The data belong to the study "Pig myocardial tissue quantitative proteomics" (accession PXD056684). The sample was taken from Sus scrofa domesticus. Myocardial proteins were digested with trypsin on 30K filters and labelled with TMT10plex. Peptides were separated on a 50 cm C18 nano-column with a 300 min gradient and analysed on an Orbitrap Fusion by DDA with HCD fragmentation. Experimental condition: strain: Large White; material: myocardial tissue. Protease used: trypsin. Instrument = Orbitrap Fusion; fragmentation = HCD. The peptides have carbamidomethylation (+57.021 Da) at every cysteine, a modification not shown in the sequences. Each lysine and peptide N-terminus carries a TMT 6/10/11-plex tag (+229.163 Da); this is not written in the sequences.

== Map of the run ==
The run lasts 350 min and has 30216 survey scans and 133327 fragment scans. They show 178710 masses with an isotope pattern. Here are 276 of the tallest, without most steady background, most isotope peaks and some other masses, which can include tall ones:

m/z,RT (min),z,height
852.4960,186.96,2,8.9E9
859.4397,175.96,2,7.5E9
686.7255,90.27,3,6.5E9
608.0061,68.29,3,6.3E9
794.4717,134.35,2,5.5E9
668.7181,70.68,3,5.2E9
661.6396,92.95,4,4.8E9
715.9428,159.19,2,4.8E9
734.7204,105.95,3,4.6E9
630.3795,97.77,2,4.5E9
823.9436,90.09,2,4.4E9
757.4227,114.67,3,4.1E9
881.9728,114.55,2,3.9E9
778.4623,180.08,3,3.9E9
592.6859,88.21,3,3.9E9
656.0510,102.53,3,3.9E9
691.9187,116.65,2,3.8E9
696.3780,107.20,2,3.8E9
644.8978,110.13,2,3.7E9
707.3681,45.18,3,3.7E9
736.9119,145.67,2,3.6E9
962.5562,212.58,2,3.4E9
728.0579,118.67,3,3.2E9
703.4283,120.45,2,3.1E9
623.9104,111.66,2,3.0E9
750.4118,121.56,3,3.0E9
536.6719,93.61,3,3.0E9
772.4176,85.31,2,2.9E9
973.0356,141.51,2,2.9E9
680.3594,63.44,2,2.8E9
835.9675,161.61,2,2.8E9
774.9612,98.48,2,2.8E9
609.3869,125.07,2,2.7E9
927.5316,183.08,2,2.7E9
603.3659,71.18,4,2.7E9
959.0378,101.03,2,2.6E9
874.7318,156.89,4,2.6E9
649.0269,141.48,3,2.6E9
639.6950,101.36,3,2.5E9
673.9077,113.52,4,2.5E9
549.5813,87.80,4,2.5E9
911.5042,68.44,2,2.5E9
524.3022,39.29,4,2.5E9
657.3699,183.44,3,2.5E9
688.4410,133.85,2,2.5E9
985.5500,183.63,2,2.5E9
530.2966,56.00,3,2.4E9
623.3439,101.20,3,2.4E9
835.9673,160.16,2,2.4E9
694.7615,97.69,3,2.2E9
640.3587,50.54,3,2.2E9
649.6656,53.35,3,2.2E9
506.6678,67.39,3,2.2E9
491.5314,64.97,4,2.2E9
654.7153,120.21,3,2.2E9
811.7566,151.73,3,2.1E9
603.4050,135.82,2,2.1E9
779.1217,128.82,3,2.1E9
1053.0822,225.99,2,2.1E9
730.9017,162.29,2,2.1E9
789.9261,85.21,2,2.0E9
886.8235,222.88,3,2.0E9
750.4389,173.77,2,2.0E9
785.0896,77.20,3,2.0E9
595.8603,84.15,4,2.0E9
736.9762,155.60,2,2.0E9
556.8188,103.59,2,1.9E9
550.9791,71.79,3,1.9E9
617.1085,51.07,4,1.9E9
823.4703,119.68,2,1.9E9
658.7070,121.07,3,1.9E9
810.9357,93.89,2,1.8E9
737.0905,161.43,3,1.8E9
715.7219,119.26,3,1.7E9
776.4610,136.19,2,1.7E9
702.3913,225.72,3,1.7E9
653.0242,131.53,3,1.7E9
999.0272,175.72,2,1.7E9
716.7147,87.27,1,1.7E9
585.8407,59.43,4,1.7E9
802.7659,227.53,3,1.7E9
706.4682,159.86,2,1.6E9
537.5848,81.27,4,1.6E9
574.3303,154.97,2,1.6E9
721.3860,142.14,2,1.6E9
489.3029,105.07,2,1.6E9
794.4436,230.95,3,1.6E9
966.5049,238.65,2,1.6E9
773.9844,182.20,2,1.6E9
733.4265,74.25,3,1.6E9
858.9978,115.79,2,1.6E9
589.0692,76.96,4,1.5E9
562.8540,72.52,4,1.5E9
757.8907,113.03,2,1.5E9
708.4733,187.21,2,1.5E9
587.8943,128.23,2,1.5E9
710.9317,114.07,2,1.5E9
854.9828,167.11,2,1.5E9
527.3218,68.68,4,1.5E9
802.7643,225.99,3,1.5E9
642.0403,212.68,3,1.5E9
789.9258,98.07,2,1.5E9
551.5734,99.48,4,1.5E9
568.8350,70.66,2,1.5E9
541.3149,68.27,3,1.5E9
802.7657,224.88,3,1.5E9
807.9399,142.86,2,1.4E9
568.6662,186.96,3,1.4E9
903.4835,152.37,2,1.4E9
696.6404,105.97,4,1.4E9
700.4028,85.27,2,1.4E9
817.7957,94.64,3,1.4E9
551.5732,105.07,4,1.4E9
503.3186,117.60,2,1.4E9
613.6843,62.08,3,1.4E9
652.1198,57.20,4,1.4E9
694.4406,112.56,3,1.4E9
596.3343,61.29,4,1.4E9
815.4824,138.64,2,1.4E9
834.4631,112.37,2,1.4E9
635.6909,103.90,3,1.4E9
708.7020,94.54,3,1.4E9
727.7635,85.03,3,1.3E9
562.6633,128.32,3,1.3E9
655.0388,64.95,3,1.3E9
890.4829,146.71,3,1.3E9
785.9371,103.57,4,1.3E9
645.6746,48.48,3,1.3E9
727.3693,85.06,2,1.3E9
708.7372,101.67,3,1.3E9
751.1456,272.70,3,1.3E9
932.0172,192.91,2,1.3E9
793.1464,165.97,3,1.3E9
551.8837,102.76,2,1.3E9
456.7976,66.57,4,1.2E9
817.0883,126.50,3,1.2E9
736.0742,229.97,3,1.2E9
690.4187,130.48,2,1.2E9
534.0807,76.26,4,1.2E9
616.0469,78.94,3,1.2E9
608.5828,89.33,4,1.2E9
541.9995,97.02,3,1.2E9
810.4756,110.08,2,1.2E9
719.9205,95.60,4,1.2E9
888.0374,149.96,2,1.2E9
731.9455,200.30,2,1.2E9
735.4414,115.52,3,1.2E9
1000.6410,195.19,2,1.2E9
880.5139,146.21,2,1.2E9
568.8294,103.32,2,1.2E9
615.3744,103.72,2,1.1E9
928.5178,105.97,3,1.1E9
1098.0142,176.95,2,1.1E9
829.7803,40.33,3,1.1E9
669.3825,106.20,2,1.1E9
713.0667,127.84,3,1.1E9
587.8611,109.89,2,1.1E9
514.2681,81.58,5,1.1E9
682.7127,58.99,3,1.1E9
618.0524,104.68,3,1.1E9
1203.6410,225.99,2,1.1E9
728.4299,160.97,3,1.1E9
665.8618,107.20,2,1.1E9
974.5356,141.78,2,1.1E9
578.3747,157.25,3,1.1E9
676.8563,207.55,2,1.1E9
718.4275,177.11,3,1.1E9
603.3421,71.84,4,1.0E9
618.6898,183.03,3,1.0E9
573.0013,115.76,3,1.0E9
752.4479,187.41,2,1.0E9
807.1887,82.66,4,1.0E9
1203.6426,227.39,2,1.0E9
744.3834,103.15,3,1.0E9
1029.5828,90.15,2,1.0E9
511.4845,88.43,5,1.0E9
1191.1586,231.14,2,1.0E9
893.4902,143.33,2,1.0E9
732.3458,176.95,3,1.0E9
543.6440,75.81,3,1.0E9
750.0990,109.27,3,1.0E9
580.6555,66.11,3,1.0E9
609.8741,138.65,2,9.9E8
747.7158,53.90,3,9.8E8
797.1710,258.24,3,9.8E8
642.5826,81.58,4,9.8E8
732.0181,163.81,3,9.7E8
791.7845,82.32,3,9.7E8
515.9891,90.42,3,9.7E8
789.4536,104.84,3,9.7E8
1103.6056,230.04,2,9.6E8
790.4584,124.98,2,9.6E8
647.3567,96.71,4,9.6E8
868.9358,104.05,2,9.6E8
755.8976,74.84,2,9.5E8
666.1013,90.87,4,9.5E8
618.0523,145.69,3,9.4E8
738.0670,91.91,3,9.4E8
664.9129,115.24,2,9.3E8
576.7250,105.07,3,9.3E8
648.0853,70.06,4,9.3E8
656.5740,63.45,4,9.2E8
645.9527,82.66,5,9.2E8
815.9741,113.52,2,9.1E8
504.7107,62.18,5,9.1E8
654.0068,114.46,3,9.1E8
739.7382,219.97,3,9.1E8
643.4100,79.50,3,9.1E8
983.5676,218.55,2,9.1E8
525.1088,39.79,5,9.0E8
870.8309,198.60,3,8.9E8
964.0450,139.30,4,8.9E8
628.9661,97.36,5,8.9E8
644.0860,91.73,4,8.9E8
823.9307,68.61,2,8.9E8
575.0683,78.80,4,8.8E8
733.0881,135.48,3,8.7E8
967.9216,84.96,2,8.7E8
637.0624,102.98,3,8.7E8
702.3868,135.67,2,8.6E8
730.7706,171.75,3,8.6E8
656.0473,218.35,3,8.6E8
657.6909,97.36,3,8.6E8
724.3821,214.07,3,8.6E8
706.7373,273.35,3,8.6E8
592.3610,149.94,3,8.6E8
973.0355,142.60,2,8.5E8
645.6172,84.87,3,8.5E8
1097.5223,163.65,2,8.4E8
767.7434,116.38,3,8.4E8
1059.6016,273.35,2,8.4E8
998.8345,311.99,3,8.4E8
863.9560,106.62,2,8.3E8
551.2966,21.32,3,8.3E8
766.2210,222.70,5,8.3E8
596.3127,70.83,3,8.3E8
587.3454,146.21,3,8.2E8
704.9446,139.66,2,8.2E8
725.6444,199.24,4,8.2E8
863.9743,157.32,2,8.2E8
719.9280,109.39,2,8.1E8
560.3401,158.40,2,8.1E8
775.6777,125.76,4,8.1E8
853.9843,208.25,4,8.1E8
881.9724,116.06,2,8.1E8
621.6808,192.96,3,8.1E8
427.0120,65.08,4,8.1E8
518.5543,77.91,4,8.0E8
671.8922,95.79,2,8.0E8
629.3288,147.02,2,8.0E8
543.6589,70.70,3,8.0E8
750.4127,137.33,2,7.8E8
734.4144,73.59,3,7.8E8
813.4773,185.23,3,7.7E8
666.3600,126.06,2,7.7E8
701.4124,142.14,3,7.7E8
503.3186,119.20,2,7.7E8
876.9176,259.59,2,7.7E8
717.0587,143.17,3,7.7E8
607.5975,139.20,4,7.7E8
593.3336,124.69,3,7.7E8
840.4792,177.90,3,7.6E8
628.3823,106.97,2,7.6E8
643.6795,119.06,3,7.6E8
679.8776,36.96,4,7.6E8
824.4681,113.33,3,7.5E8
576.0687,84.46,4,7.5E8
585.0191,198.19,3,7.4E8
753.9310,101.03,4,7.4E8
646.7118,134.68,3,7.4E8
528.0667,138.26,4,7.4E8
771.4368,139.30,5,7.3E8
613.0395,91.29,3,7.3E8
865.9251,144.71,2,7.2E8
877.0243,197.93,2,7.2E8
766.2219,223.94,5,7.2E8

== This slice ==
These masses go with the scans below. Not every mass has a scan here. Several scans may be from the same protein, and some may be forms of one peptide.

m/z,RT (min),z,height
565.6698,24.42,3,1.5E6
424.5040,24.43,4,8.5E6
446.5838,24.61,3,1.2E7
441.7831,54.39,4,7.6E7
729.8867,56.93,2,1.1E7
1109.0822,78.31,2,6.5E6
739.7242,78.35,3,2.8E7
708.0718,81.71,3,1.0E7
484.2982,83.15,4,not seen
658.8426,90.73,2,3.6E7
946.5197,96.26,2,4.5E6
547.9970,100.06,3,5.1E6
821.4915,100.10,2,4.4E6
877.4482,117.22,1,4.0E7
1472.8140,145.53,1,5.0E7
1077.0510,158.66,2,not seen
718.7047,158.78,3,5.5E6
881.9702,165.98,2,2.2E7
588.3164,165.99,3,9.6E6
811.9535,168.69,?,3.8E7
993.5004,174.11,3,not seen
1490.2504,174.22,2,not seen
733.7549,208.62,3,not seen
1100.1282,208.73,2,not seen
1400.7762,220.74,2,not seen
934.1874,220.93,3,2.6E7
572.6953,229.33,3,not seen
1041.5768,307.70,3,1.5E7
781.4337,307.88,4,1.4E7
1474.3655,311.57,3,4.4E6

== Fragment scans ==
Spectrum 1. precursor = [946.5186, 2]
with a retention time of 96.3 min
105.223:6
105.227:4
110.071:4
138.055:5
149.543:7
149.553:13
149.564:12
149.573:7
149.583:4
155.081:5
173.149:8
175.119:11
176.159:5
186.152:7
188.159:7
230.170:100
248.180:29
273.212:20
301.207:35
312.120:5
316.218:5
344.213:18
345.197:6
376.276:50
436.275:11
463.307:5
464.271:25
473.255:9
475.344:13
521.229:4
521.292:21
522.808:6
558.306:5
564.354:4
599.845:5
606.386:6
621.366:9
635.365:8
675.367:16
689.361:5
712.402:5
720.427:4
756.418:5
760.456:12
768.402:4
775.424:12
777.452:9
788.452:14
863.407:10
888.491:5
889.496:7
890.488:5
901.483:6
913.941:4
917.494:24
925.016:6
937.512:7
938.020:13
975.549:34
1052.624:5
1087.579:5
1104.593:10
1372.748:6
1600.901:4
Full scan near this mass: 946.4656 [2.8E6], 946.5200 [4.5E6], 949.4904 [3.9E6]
Sequence: AYGPGIEPTGNMVK
How sure: 99%
Annotation: 230.170 -> whole tag, 376.276 -> y1, 301.207 -> b1, 975.549 -> y7, 464.271 -> b2, 917.494 -> b7, 521.292 -> b3, 273.212 -> a1, 675.367 -> b5, 788.452 -> b6, 938.020 -> prec-H2O^2+ isotope, 475.344 -> y2, 760.456 -> a6, 436.275 -> a2, 1104.593 -> y8, 777.452 -> y5, 937.512 -> prec-H2O^2+, 889.496 -> a7, 606.386 -> y3, 155.081 -> internal GP, 720.427 -> y4

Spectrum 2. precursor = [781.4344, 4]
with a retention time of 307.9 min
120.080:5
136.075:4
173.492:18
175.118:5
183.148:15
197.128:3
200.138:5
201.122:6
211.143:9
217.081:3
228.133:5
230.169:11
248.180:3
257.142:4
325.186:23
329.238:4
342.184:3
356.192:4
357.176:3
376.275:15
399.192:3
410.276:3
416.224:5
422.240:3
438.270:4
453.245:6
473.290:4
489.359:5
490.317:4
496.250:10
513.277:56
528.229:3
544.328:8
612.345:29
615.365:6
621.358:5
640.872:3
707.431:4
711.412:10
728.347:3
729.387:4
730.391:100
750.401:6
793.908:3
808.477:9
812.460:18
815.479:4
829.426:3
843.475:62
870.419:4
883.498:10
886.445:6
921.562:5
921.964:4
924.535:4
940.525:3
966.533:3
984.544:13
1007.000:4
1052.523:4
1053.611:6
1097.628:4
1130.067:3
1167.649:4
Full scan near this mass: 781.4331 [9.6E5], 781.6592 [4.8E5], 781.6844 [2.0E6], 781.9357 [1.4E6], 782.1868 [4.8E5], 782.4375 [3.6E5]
Sequence: VGSAADIPINISETDLSLLTATVVPPSGR
How sure: 99%
Annotation: 730.391 -> b6, 843.475 -> b7, 513.277 -> y5, 612.345 -> y6, 325.186 -> internal PIN, 812.460 -> y8, 183.148 -> internal IP-CO, 984.544 -> y10, 230.169 -> whole tag, 711.412 -> y7, 883.498 -> y9, 496.250 -> y5-NH3, 211.143 -> internal IP, 544.328 -> b4, 1053.611 -> b9, 615.365 -> b5, 201.122 -> internal IS, 416.224 -> y4, 175.118 -> y1, 200.138 -> internal IN-CO, 228.133 -> internal IN, 1097.628 -> y11, 473.290 -> b3, 438.270 -> internal IPIN, 815.479 -> a7, 329.238 -> b1, 1167.649 -> b10, 257.142 -> y5^2+, 217.081 -> internal SE, 966.533 -> y10-H2O, 940.525 -> b8, 197.128 -> internal VP

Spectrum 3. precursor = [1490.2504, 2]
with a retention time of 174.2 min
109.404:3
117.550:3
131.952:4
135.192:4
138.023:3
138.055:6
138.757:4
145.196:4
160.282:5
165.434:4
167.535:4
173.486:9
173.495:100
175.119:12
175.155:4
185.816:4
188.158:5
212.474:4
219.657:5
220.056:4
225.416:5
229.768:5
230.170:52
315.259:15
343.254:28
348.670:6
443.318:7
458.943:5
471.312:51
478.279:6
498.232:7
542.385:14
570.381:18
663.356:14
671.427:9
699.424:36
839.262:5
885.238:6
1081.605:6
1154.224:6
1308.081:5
Sequence: LQVEPAVDTSGVQCYGPGVEGQGVFR as its M+1 isotope
How sure: 90%
Annotation: 230.170 -> whole tag, 471.312 -> b2, 699.424 -> b4, 343.254 -> b1, 570.381 -> b3, 315.259 -> a1, 542.385 -> a3, 663.356 -> y6, 175.119 -> y1, 671.427 -> a4, 443.318 -> a2, 478.279 -> y4, 1081.605 -> b8

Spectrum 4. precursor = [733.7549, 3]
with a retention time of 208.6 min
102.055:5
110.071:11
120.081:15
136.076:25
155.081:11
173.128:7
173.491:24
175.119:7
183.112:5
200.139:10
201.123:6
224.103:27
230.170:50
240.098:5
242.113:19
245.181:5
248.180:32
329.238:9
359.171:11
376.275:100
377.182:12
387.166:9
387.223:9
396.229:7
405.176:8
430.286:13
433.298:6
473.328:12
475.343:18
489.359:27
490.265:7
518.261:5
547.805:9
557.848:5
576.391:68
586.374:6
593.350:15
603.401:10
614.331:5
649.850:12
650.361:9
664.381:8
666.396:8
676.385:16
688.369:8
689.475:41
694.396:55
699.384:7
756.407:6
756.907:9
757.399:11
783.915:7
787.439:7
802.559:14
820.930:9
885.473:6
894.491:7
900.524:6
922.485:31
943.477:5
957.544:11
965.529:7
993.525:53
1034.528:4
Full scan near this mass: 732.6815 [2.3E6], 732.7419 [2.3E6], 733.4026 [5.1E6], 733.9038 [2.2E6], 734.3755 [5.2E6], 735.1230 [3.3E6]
Sequence: VTYTPMAPGSYLISIK
How sure: 99%
Annotation: 376.275 -> y1, 576.391 -> y3, 694.396 -> b4, 993.525 -> b7, 230.170 -> whole tag, 689.475 -> y4, 922.485 -> b6, 224.103 -> internal PGS-H2O, 489.359 -> y2, 136.076 -> imm(Y), 242.113 -> internal PGS, 676.385 -> b4-H2O, 593.350 -> b3, 802.559 -> y5, 430.286 -> b2, 155.081 -> internal PG, 329.238 -> b1, 405.176 -> internal PGSY, 666.396 -> a4, 173.128 -> internal IS-CO, 894.491 -> a6, 965.529 -> a7, 201.123 -> internal IS, 245.181 -> y2^2+, 183.112 -> internal IS-H2O, 518.261 -> internal PGSYL

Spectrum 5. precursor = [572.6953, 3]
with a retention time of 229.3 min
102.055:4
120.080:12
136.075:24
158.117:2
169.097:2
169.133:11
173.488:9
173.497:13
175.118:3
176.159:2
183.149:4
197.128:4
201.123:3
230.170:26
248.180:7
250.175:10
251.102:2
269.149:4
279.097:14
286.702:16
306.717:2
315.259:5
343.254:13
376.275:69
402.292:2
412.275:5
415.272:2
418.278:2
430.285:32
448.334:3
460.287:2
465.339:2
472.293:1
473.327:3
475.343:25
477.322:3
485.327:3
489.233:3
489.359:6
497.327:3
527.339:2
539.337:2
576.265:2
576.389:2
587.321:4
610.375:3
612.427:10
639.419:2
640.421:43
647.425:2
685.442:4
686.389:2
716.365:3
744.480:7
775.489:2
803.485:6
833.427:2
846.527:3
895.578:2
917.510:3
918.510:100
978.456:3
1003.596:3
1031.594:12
Sequence: LSPIYDLIPVK
How sure: 99%
Annotation: 918.510 -> b6, 376.275 -> y1, 640.421 -> b4, 430.285 -> b2, 230.170 -> whole tag, 475.343 -> y2, 136.075 -> imm(Y), 286.702 -> y3^2+, 279.097 -> internal YD, 343.254 -> b1, 1031.594 -> b7, 169.133 -> internal PV-CO, 612.427 -> a4, 803.485 -> b5, 315.259 -> a1, 412.275 -> b2-H2O, 197.128 -> internal PV, 1003.596 -> a7, 489.233 -> internal PIYD, 402.292 -> a2, 775.489 -> a5, 527.339 -> b3, 251.102 -> internal YD-CO, 895.578 -> y6-H2O

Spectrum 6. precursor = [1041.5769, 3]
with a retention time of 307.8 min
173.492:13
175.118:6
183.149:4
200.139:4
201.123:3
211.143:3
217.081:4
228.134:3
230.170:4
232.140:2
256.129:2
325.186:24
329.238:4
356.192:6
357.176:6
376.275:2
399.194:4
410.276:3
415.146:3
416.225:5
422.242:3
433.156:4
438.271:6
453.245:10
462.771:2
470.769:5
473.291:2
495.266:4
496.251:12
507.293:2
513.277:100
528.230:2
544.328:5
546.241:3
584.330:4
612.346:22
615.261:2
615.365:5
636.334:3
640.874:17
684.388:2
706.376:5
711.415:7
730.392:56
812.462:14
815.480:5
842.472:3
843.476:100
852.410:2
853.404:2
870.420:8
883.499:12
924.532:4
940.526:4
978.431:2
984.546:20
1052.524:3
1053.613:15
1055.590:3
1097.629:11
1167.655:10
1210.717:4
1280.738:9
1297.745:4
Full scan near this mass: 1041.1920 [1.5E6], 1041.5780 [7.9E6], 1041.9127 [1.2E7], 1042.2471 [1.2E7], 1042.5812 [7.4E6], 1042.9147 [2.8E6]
Same neutral mass as scan 2, at another charge and at about the same time. Shared peaks include that scan's y4, y5, y6, y7, y8, y9, y10 and y11.
Sequence: VGSAADIPINISETDLSLLTATVVPPSGR
How sure: 99%
Annotation: 513.277 -> y5, 843.476 -> b7, 730.392 -> b6, 325.186 -> internal PIN, 612.346 -> y6, 984.546 -> y10, 1053.613 -> b9, 812.462 -> y8, 496.251 -> y5-NH3, 883.499 -> y9, 1097.629 -> y11, 1167.655 -> b10, 1280.738 -> b11, 711.415 -> y7, 175.118 -> y1, 438.271 -> internal IPIN, 544.328 -> b4, 416.225 -> y4, 615.365 -> b5, 815.480 -> a7, 940.526 -> b8, 230.170 -> whole tag, 217.081 -> internal SE, 1297.745 -> y13, 399.194 -> y4-NH3, 329.238 -> b1, 433.156 -> internal SETD, 183.149 -> internal IP-CO, 200.139 -> internal IN-CO, 1210.717 -> y12, 495.266 -> y5-H2O, 211.143 -> internal IP, 201.123 -> internal IS, 228.134 -> internal IN, 232.140 -> y2, 473.291 -> b3

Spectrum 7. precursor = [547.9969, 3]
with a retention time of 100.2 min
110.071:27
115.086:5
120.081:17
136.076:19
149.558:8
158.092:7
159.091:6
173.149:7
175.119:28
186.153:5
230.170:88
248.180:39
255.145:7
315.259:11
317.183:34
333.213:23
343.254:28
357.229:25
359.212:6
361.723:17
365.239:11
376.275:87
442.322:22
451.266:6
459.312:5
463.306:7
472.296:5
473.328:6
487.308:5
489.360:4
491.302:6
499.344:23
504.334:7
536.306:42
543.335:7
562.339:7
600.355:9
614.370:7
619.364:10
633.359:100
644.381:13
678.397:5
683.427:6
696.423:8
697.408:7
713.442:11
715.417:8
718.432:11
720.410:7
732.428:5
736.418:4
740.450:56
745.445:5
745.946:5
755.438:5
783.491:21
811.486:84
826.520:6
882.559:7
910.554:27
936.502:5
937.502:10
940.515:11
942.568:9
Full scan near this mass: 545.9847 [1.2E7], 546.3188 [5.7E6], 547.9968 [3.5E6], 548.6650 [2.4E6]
Sequence: IVGPSGAVVPCK
How sure: 99%
Annotation: 633.359 -> y3, 230.170 -> whole tag, 376.275 -> y1, 811.486 -> b7, 740.450 -> b6, 536.306 -> y2, 317.183 -> y3^2+, 343.254 -> b1, 910.554 -> b8, 499.344 -> b3, 442.322 -> b2, 783.491 -> a7, 315.259 -> a1, 882.559 -> a8, 683.427 -> b5, 732.428 -> y4

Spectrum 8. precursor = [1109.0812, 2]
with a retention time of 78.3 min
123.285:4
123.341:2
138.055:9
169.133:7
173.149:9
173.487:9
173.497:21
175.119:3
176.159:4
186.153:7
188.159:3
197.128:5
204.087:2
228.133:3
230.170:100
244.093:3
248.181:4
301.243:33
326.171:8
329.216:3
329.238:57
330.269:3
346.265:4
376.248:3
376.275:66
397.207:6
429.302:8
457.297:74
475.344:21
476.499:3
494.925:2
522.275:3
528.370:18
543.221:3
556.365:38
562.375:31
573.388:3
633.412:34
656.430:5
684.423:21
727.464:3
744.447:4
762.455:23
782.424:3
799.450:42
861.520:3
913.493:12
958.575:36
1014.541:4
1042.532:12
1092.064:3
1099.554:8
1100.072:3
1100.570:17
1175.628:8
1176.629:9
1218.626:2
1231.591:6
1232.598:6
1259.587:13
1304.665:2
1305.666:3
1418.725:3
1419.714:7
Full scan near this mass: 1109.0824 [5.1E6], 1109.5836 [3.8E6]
Sequence: VQVQDNEGCPVEASVK
How sure: 99%
Annotation: 230.170 -> whole tag, 457.297 -> b2, 376.275 -> y1, 329.238 -> b1, 799.450 -> b5, 556.365 -> b3, 958.575 -> y7, 633.412 -> y4, 301.243 -> a1, 562.375 -> y3, 762.455 -> y5, 475.344 -> y2, 684.423 -> b4, 528.370 -> a3, 1100.570 -> prec-NH3^2+, 1259.587 -> b9, 1042.532 -> b7, 913.493 -> b6, 1176.629 -> y9 isotope, 429.302 -> a2, 326.171 -> internal PVE, 1175.628 -> y9, 1099.554 -> b8, 169.133 -> internal PV-CO, 1232.598 -> a9 isotope, 1231.591 -> a9, 397.207 -> internal PVEA, 197.128 -> internal PV, 656.430 -> a4, 1014.541 -> a7, 744.447 -> y5-H2O, 1305.666 -> y10 isotope, 228.133 -> internal QV, 861.520 -> y6, 1418.725 -> y11, 244.093 -> internal QD, 782.424 -> b5-NH3, 1100.072 -> prec-H2O^2+, 1304.665 -> y10

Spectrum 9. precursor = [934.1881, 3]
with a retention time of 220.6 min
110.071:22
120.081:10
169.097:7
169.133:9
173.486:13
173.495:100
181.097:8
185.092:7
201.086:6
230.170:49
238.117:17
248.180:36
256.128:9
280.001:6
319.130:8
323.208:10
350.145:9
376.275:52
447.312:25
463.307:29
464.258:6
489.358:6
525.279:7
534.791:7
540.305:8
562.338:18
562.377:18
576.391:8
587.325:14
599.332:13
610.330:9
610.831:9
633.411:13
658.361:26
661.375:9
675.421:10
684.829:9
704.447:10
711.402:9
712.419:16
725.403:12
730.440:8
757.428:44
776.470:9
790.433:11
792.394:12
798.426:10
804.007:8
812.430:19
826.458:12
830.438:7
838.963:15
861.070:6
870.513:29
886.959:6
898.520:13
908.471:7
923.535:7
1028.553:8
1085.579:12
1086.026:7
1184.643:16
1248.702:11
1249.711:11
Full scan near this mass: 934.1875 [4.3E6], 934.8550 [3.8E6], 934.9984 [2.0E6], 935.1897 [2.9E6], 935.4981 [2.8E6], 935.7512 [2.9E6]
Sequence: ASGPGLNTTGVPASLPVEFTIDAK
How sure: 99%
Annotation: 376.275 -> y1, 230.170 -> whole tag, 447.312 -> y2, 562.338 -> y3, 238.117 -> internal PAS-H2O, 1184.643 -> b11, 712.419 -> b6, 599.332 -> b5, 826.458 -> b7, 1085.579 -> b10, 1249.711 -> y9 isotope, 1248.702 -> y9, 675.421 -> y4, 120.081 -> imm(F), 256.128 -> internal PAS, 776.470 -> y5, 1028.553 -> b9, 923.535 -> y6

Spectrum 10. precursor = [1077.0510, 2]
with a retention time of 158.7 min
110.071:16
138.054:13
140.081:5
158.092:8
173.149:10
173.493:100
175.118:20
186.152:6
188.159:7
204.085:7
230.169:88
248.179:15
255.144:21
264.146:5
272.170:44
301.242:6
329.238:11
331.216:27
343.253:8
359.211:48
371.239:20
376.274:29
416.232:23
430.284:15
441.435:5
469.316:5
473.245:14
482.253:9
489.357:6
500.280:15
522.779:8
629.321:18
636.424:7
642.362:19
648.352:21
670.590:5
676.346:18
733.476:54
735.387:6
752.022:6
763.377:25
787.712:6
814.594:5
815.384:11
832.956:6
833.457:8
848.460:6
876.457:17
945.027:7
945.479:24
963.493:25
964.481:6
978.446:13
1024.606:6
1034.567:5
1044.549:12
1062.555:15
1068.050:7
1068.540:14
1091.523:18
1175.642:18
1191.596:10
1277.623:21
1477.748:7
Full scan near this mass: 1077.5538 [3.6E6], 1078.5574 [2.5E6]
Sequence: EGPYSISVLYGEEEVPR
How sure: 99%
Annotation: 230.169 -> whole tag, 359.211 -> b1, 272.170 -> y2, 331.216 -> a1, 963.493 -> b7, 763.377 -> b5, 945.479 -> b7-H2O, 416.232 -> b2, 1277.623 -> y11, 648.352 -> a4, 255.144 -> y2-NH3, 175.118 -> y1, 371.239 -> y3, 676.346 -> b4, 629.321 -> y5, 1091.523 -> y9, 1175.642 -> b9, 876.457 -> b6, 1062.555 -> b8, 500.280 -> y4, 1068.540 -> prec-NH3^2+, 978.446 -> y8, 1044.549 -> b8-H2O, 815.384 -> y7, 158.092 -> y1-NH3, 1477.748 -> y13, 848.460 -> a6, 735.387 -> a5, 1034.567 -> a8

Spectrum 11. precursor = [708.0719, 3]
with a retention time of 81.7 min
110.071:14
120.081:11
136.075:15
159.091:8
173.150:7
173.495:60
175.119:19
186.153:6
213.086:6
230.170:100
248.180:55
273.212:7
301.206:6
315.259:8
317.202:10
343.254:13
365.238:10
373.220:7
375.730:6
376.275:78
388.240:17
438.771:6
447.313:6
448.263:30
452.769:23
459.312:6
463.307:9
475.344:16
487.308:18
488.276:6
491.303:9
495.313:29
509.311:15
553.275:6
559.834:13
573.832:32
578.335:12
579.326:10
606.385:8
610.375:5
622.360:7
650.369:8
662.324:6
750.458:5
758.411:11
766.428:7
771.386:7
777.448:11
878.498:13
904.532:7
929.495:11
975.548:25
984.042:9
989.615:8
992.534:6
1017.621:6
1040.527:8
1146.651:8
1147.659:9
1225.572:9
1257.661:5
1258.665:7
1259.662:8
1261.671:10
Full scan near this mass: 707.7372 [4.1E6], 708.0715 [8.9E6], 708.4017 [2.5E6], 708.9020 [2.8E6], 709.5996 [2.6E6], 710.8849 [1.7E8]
Sequence: ARAYGPGIEPTGNMVK as its M+3 isotope
How sure: 70%
Annotation: 230.170 -> whole tag, 376.275 -> y1, 975.548 -> y7, 475.344 -> y2, 136.075 -> imm(Y), 878.498 -> y6, 777.448 -> y5, 1259.662 -> y10-NH3 2nd isotope, 606.385 -> y3, 1258.665 -> y10-NH3 isotope, 273.212 -> a1, 301.206 -> b1, 488.276 -> y7^2+, 1257.661 -> y10-NH3

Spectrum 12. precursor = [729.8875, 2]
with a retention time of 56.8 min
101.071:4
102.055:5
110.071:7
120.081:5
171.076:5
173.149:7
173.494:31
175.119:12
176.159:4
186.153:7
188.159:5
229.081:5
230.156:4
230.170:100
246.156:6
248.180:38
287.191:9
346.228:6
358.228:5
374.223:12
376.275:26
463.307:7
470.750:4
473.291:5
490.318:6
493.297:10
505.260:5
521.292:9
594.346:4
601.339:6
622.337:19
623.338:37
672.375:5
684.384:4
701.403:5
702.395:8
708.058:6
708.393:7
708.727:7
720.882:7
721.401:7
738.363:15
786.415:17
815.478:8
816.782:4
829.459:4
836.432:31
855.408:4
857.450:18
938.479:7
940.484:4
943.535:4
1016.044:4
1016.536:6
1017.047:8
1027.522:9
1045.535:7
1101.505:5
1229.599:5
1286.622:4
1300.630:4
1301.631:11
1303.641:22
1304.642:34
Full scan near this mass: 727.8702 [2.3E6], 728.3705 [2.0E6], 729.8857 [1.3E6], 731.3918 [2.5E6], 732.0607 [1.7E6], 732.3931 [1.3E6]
Sequence: GSFTVDCSK
How sure: 99%
Annotation: 230.170 -> whole tag, 623.338 -> y3, 836.432 -> b6, 376.275 -> y1, 622.337 -> b4, 738.363 -> y4, 374.223 -> b2, 493.297 -> a3, 521.292 -> b3, 287.191 -> b1, 721.401 -> b5, 720.882 -> prec-H2O^2+, 938.479 -> y6, 463.307 -> y2, 346.228 -> a2, 120.081 -> imm(F), 594.346 -> a4

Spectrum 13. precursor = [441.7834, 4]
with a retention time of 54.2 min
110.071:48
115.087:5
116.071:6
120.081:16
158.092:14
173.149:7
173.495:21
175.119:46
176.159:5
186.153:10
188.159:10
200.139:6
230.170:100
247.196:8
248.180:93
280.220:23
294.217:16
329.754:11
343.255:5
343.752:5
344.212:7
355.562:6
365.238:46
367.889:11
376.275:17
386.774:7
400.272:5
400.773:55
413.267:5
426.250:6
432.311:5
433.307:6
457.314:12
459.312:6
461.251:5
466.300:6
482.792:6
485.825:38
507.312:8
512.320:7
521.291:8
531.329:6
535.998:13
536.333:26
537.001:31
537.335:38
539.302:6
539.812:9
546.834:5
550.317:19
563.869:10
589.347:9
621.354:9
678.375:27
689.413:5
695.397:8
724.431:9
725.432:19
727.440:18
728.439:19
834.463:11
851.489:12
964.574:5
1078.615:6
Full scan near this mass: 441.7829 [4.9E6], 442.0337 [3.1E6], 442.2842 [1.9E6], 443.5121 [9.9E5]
Sequence: no peptide assigned

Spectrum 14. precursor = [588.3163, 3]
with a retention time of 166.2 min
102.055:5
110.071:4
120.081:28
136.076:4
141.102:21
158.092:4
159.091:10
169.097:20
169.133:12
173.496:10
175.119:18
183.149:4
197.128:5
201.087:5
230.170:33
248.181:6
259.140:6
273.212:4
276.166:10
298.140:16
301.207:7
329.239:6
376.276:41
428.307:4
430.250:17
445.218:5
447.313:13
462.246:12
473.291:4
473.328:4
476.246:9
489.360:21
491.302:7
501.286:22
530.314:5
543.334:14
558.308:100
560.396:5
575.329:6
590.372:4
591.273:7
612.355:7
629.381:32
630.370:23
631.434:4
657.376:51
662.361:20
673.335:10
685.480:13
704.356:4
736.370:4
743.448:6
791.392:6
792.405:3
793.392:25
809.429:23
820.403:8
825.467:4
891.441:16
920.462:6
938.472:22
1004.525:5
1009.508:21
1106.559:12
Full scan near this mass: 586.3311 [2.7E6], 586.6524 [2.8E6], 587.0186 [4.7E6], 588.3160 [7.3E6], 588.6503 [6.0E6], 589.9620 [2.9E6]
Sequence: AEAGVPAEFSIWTR
How sure: 99%
Annotation: 558.308 -> b4, 657.376 -> b5, 230.170 -> whole tag, 629.381 -> a5, 120.081 -> imm(F), 809.429 -> y6, 938.472 -> y7, 501.286 -> b3, 1009.508 -> y8, 141.102 -> internal PA-CO, 169.097 -> internal PA, 662.361 -> y5, 175.119 -> y1, 430.250 -> b2, 298.140 -> internal PAE, 462.246 -> y3, 1106.559 -> y9, 169.133 -> internal VP-CO, 159.091 -> imm(W), 276.166 -> y2, 301.207 -> b1, 575.329 -> y4, 259.140 -> y2-NH3, 920.462 -> y7-H2O, 445.218 -> y3-NH3, 201.087 -> internal EA, 197.128 -> internal VP, 530.314 -> a4, 102.055 -> imm(E), 273.212 -> a1, 158.092 -> y1-NH3, 473.291 -> a3, 825.467 -> b7, 792.405 -> y6-NH3

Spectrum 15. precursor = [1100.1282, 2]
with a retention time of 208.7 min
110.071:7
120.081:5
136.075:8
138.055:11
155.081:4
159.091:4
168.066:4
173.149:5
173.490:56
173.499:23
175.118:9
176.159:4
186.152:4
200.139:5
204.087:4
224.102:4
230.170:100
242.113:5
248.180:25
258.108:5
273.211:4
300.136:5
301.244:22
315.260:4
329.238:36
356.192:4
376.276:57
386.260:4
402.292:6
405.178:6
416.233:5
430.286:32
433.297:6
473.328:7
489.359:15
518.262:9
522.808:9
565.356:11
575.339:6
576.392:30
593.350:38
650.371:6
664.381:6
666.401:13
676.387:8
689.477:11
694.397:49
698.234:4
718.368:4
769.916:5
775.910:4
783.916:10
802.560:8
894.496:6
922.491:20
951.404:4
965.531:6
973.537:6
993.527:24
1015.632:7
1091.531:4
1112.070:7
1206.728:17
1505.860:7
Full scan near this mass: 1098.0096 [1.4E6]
The same neutral mass as scan 4, in a different charge state and at about the same time. Recurring here: that scan's b4, b6, b7, y1, y2, y3, y4 and y5.
Sequence: VTYTPMAPGSYLISIK
How sure: 99%
Annotation: 230.170 -> whole tag, 376.276 -> y1, 694.397 -> b4, 593.350 -> b3, 329.238 -> b1, 430.286 -> b2, 576.392 -> y3, 993.527 -> b7, 301.244 -> a1, 922.491 -> b6, 1206.728 -> y9, 489.359 -> y2, 666.401 -> a4, 565.356 -> a3, 689.477 -> y4, 518.262 -> internal PGSYL, 802.560 -> y5, 136.075 -> imm(Y), 676.387 -> b4-H2O, 1505.860 -> y12, 402.292 -> a2, 405.178 -> internal PGSY, 575.339 -> b3-H2O, 894.496 -> a6, 965.531 -> a7, 300.136 -> internal PMA, 242.113 -> internal PGS, 155.081 -> internal PG, 224.102 -> internal PGS-H2O

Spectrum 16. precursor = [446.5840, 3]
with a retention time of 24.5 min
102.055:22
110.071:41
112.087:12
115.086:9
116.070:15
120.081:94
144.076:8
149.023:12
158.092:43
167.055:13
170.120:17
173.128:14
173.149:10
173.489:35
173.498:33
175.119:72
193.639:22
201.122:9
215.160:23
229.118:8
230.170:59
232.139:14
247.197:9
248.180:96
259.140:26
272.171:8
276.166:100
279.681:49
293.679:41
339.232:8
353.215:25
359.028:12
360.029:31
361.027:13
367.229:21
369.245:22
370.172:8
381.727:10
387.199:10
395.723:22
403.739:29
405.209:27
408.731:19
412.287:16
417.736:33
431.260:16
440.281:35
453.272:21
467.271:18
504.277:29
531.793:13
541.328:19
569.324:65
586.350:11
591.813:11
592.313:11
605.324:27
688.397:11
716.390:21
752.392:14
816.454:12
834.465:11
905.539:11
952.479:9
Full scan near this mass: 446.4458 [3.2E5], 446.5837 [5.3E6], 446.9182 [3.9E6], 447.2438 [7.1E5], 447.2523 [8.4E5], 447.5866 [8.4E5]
Sequence: RAEFTVETR
How sure: 99%
Annotation: 276.166 -> y2, 120.081 -> imm(F), 175.119 -> y1, 569.324 -> b3-NH3, 230.170 -> whole tag, 158.092 -> y1-NH3, 293.679 -> b3^2+, 440.281 -> b2-NH3, 417.736 -> b5^2+, 504.277 -> y4, 405.209 -> y3, 605.324 -> y5, 259.140 -> y2-NH3, 193.639 -> b1^2+, 102.055 -> imm(E), 716.390 -> b4-NH3, 408.731 -> b5-H2O^2+, 467.271 -> b6^2+, 173.128 -> internal TV-CO, 752.392 -> y6, 531.793 -> b7^2+, 112.087 -> imm(R-NH3), 816.454 -> b5-H2O, 834.465 -> b5, 586.350 -> b3, 387.199 -> y3-H2O, 201.122 -> internal TV, 952.479 -> y8, 229.118 -> internal VE

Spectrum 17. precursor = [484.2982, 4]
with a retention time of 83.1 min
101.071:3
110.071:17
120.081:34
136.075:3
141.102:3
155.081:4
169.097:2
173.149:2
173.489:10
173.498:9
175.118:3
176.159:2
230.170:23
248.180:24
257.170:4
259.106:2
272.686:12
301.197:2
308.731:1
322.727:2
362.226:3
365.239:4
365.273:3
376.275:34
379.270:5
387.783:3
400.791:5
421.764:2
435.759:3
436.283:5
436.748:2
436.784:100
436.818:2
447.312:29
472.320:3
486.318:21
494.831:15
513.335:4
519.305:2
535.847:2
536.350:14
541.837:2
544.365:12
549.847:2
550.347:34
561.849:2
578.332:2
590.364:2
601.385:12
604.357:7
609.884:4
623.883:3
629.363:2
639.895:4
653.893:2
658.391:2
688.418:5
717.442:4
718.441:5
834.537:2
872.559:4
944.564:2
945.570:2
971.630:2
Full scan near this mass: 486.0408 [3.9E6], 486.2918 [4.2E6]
Sequence: GKLDVQFSGPAK
How sure: 99%
Annotation: 436.784 -> b4^2+, 376.275 -> y1, 550.347 -> b6^2+, 120.081 -> imm(F), 447.312 -> y2, 230.170 -> whole tag, 486.318 -> b5^2+, 544.365 -> y3, 272.686 -> y3^2+, 601.385 -> y4, 688.418 -> y5, 379.270 -> b3^2+, 872.559 -> b4, 155.081 -> internal GP, 141.102 -> internal PA-CO, 101.071 -> imm(Q), 623.883 -> b7^2+, 322.727 -> b2^2+, 658.391 -> b8-H2O^2+, 301.197 -> y4^2+, 169.097 -> internal PA, 541.837 -> b6-NH3^2+, 971.630 -> b5

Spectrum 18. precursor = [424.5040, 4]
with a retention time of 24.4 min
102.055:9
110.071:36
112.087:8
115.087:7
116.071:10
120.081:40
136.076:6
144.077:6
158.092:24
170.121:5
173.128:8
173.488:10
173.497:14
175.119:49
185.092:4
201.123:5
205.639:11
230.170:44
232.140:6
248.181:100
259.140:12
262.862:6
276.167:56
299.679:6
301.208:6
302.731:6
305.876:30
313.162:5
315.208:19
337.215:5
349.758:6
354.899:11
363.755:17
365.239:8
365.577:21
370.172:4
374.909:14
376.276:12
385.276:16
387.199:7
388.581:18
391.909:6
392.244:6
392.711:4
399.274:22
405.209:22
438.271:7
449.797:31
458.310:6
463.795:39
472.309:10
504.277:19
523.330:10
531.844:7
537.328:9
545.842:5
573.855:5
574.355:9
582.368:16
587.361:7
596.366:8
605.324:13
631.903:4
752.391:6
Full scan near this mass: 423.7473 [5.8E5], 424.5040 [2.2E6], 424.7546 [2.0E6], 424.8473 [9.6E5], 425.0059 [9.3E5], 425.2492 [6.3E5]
Relative to scan 16, the neutral mass is about 357.26 Da heavier. Shared peaks include scan 16's y1, y2, y3, y4, y5 and y6. Moved by the same mass, divided by the ion's charge: that scan's b3^2+ to 472.309 (b4^2+ here), b5^2+ to 596.366 (b6^2+ here).
Sequence: KRAEFTVETR
How sure: 99%
Annotation: 276.167 -> y2, 175.119 -> y1, 230.170 -> whole tag, 120.081 -> imm(F), 463.795 -> b4-NH3^2+, 158.092 -> y1-NH3, 405.209 -> y3, 399.274 -> b3-NH3^2+, 315.208 -> b4^3+, 504.277 -> y4, 363.755 -> b2-NH3^2+, 605.324 -> y5, 259.140 -> y2-NH3, 472.309 -> b4^2+, 537.328 -> b5-NH3^2+, 102.055 -> imm(E), 596.366 -> b6^2+, 112.087 -> imm(R-NH3), 173.128 -> internal TV-CO, 587.361 -> b6-H2O^2+, 387.199 -> y3-H2O, 752.391 -> y6, 545.842 -> b5^2+, 201.123 -> internal TV

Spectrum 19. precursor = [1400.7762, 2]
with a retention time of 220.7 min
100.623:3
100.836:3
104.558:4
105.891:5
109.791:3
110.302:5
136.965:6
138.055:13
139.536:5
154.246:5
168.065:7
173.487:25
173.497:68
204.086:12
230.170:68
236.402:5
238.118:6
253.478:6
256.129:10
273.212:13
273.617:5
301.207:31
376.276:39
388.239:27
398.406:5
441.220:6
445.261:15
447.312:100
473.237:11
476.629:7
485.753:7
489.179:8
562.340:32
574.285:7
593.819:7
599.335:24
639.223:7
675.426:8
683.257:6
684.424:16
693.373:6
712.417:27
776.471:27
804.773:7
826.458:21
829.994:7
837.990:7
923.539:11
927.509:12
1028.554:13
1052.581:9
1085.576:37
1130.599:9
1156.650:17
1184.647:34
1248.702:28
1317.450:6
Same neutral mass as scan 9, in a different charge state and at about the same time. The peaks in common include scan 9's b11, y1, y2, y3, y4, y5, y6 and y9.
Sequence: ASGPGLNTTGVPASLPVEFTIDAK
How sure: 99%
Annotation: 447.312 -> y2, 230.170 -> whole tag, 376.276 -> y1, 1085.576 -> b10, 1184.647 -> b11, 562.340 -> y3, 301.207 -> b1, 1248.702 -> y9, 712.417 -> b6, 388.239 -> b2, 776.471 -> y5, 599.335 -> b5, 826.458 -> b7, 1156.650 -> a11, 684.424 -> a6, 445.261 -> b3, 273.212 -> a1, 1028.554 -> b9, 927.509 -> b8, 923.539 -> y6, 473.237 -> internal PVEF, 256.129 -> internal PAS, 1052.581 -> y7, 675.426 -> y4, 574.285 -> internal PVEFT, 238.118 -> internal PAS-H2O

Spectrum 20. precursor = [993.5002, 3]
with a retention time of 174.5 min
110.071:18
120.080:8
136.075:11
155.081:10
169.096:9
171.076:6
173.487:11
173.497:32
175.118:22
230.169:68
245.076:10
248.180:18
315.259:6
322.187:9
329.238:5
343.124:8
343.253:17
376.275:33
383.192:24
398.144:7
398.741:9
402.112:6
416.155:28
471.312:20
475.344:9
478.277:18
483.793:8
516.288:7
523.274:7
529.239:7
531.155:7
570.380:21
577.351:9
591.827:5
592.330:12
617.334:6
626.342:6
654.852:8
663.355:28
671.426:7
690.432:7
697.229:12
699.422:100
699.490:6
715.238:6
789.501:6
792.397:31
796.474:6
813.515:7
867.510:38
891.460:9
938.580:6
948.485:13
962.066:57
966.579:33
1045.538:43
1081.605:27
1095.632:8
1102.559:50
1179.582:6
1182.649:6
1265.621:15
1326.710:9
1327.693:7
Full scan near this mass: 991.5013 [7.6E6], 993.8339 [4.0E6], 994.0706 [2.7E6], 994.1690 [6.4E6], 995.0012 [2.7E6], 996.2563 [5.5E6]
Sequence: LQVEPAVDTSGVQCYGPGVEGQGVFR
How sure: 99%
Annotation: 699.422 -> b4, 230.169 -> whole tag, 1102.559 -> y11, 1045.538 -> y10, 867.510 -> b6, 966.579 -> b7, 792.397 -> y7, 663.355 -> y6, 1081.605 -> b8, 383.192 -> internal PAVD, 175.118 -> y1, 570.380 -> b3, 471.312 -> b2, 478.277 -> y4, 343.253 -> b1, 1265.621 -> y12, 948.485 -> y9, 136.075 -> imm(Y), 155.081 -> internal GP, 891.460 -> y8, 322.187 -> y2, 1326.710 -> b11, 169.096 -> internal PA, 120.080 -> imm(F), 671.426 -> a4, 523.274 -> y10^2+, 1182.649 -> b9, 315.259 -> a1, 796.474 -> b5, 938.580 -> a7

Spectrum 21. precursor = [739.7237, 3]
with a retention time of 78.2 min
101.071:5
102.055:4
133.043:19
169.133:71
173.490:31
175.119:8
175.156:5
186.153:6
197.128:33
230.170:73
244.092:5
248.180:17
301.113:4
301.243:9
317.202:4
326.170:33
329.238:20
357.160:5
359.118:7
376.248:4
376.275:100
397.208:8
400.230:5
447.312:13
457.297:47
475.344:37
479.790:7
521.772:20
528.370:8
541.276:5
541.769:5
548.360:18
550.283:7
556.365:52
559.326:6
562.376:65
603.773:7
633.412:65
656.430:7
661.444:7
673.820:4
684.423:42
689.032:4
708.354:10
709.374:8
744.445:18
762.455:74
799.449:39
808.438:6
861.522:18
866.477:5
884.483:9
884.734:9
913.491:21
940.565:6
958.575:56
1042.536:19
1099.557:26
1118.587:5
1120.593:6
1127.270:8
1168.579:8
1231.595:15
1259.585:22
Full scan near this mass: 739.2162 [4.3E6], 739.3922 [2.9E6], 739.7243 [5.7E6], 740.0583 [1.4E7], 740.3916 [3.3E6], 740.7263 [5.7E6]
The same neutral mass as scan 8, in a different charge state and at about the same time. The peaks in common include scan 8's b9, y1, y2, y3, y4, y5, y6 and y7.
Sequence: VQVQDNEGCPVEASVK
How sure: 99%
Annotation: 376.275 -> y1, 762.455 -> y5, 230.170 -> whole tag, 169.133 -> internal PV-CO, 562.376 -> y3, 633.412 -> y4, 958.575 -> y7, 556.365 -> b3, 457.297 -> b2, 684.423 -> b4, 799.449 -> b5, 475.344 -> y2, 326.170 -> internal PVE, 197.128 -> internal PV, 1099.557 -> b8, 1259.585 -> b9, 913.491 -> b6, 329.238 -> b1, 133.043 -> imm(C(cam)), 1042.536 -> b7, 861.522 -> y6, 744.445 -> y5-H2O, 1231.595 -> a9, 301.243 -> a1, 397.208 -> internal PVEA, 528.370 -> a3, 656.430 -> a4, 479.790 -> y7^2+, 359.118 -> internal DNE, 940.565 -> y7-H2O, 244.092 -> internal QD, 101.071 -> imm(Q), 357.160 -> internal CPV, 102.055 -> imm(E), 301.113 -> internal NEG

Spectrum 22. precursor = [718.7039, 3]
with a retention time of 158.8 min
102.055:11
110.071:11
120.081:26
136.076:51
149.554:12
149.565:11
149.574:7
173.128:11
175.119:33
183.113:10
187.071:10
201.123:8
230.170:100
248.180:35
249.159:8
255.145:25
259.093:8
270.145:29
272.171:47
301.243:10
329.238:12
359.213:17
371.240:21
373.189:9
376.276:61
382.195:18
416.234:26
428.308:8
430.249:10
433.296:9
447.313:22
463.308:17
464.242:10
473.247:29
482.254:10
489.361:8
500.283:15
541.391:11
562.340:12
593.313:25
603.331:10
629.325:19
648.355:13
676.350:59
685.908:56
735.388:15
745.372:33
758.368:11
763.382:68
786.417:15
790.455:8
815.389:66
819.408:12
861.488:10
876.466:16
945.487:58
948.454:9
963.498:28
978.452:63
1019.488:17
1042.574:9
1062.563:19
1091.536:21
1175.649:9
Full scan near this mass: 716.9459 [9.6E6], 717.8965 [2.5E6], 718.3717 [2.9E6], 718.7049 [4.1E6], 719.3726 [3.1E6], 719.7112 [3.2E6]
Sequence: EGPYSISVLYGEEEVPR as its M+1 isotope
How sure: 99%
Annotation: 230.170 -> whole tag, 763.382 -> b5, 815.389 -> y7, 978.452 -> y8, 676.350 -> b4, 945.487 -> b7-H2O, 136.076 -> imm(Y), 272.171 -> y2, 175.119 -> y1, 745.372 -> b5-H2O, 963.498 -> b7, 416.234 -> b2, 255.145 -> y2-NH3, 1091.536 -> y9, 371.240 -> y3, 629.325 -> y5, 1062.563 -> b8, 359.213 -> b1, 876.466 -> b6, 500.283 -> y4, 735.388 -> a5, 648.355 -> a4, 102.055 -> imm(E), 173.128 -> internal SI-CO, 758.368 -> y6, 183.113 -> internal SI-H2O, 187.071 -> internal GE, 1175.649 -> b9, 201.123 -> internal SI, 259.093 -> internal EE

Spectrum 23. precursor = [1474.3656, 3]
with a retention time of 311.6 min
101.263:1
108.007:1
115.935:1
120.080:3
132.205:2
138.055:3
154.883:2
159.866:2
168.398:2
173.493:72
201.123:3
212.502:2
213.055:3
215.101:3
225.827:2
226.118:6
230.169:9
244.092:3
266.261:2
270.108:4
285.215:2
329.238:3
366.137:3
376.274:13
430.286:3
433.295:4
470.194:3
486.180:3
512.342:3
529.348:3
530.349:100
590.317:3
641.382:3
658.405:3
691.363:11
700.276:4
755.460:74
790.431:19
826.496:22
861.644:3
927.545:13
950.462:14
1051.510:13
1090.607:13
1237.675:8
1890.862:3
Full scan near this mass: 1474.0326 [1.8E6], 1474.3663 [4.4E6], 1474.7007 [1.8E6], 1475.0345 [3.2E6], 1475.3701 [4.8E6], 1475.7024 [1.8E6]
Sequence: VTCTVCTPDGSEVDVDVVENEDGTFDIFYTAPQPGK as its M+1 isotope
How sure: 75%
Other contenders: VTCTVCTPDGSEVDVDVVEN(deam)EDGTFDIFYTAPQPGK, probability 15%
A deamidated peptide is hard to tell from a heavier isotope of the unmodified one.
Annotation (first sequence): 530.349 -> y3, 755.460 -> y5, 826.496 -> y6, 790.431 -> b5, 950.462 -> b6, 376.274 -> y1, 927.545 -> y7, 1090.607 -> y8, 1051.510 -> b7, 691.363 -> b4, 230.169 -> whole tag, 1237.675 -> y9, 226.118 -> internal PQ, 433.295 -> y2, 270.108 -> internal PDG, 329.238 -> b1, 244.092 -> internal EN, 486.180 -> internal PDGSE, 658.405 -> y4, 512.342 -> y3-H2O, 641.382 -> y4-NH3, 590.317 -> b3, 430.286 -> b2, 201.123 -> internal TV, 215.101 -> internal VD, 120.080 -> imm(F)

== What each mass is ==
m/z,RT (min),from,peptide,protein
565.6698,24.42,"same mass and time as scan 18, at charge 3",KRAEFTVETR,FLNA
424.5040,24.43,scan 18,KRAEFTVETR,FLNA
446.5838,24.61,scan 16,RAEFTVETR,FLNA
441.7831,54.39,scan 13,unassigned,-
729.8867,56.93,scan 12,GSFTVDCSK,FLNA
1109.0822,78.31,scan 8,VQVQDNEGCPVEASVK,FLNA
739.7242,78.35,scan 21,VQVQDNEGCPVEASVK,FLNA
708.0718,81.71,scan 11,ARAYGPGIEPTGNMVK as its M+3 isotope (uncertain),"FLNA, if the peptide is right"
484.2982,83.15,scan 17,GKLDVQFSGPAK,FLNA
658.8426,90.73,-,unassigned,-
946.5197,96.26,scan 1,AYGPGIEPTGNMVK,FLNA
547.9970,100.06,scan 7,IVGPSGAVVPCK,FLNA
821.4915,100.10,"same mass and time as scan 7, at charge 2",IVGPSGAVVPCK,FLNA
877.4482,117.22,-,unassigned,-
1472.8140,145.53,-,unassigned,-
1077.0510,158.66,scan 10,EGPYSISVLYGEEEVPR,FLNA
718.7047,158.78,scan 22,EGPYSISVLYGEEEVPR as its M+1 isotope,FLNA
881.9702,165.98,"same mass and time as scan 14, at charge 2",AEAGVPAEFSIWTR,FLNA
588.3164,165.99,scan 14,AEAGVPAEFSIWTR,FLNA
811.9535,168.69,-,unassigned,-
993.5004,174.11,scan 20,LQVEPAVDTSGVQCYGPGVEGQGVFR,FLNA
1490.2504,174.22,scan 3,LQVEPAVDTSGVQCYGPGVEGQGVFR as its M+1 isotope,FLNA
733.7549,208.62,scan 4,VTYTPMAPGSYLISIK,FLNA
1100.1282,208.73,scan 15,VTYTPMAPGSYLISIK,FLNA
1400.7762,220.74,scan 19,ASGPGLNTTGVPASLPVEFTIDAK,FLNA
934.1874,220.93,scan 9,ASGPGLNTTGVPASLPVEFTIDAK,FLNA
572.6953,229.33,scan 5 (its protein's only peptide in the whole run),LSPIYDLIPVK,Complement component C9 (A0A8D1TYD7) (rests on one peptide)
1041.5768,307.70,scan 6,VGSAADIPINISETDLSLLTATVVPPSGR,FLNA
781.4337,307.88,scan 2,VGSAADIPINISETDLSLLTATVVPPSGR,FLNA
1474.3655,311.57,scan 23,VTCTVCTPDGSEVDVDVVENEDGTFDIFYTAPQPGK as its M+1 isotope (uncertain),FLNA

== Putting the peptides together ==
- Scans 1, 2, 3, 4, 6, 7, 8, 9, 10, 12, 14, 15, 16, 17, 18, 19, 20, 21, 22 and 23: 14 peptides of Filamin A, alpha (FLNA, A0A0B8RSX6). These scans cover residues 286-309, 709-724, 905-916, 1008-1019, 1247-1272, 1516-1532, 1550-1573, 1676-1711, 1957-1985, 2243-2256, 2477-2492 and 2568-2576 of its 2639 residues. Scan 11 may belong here too.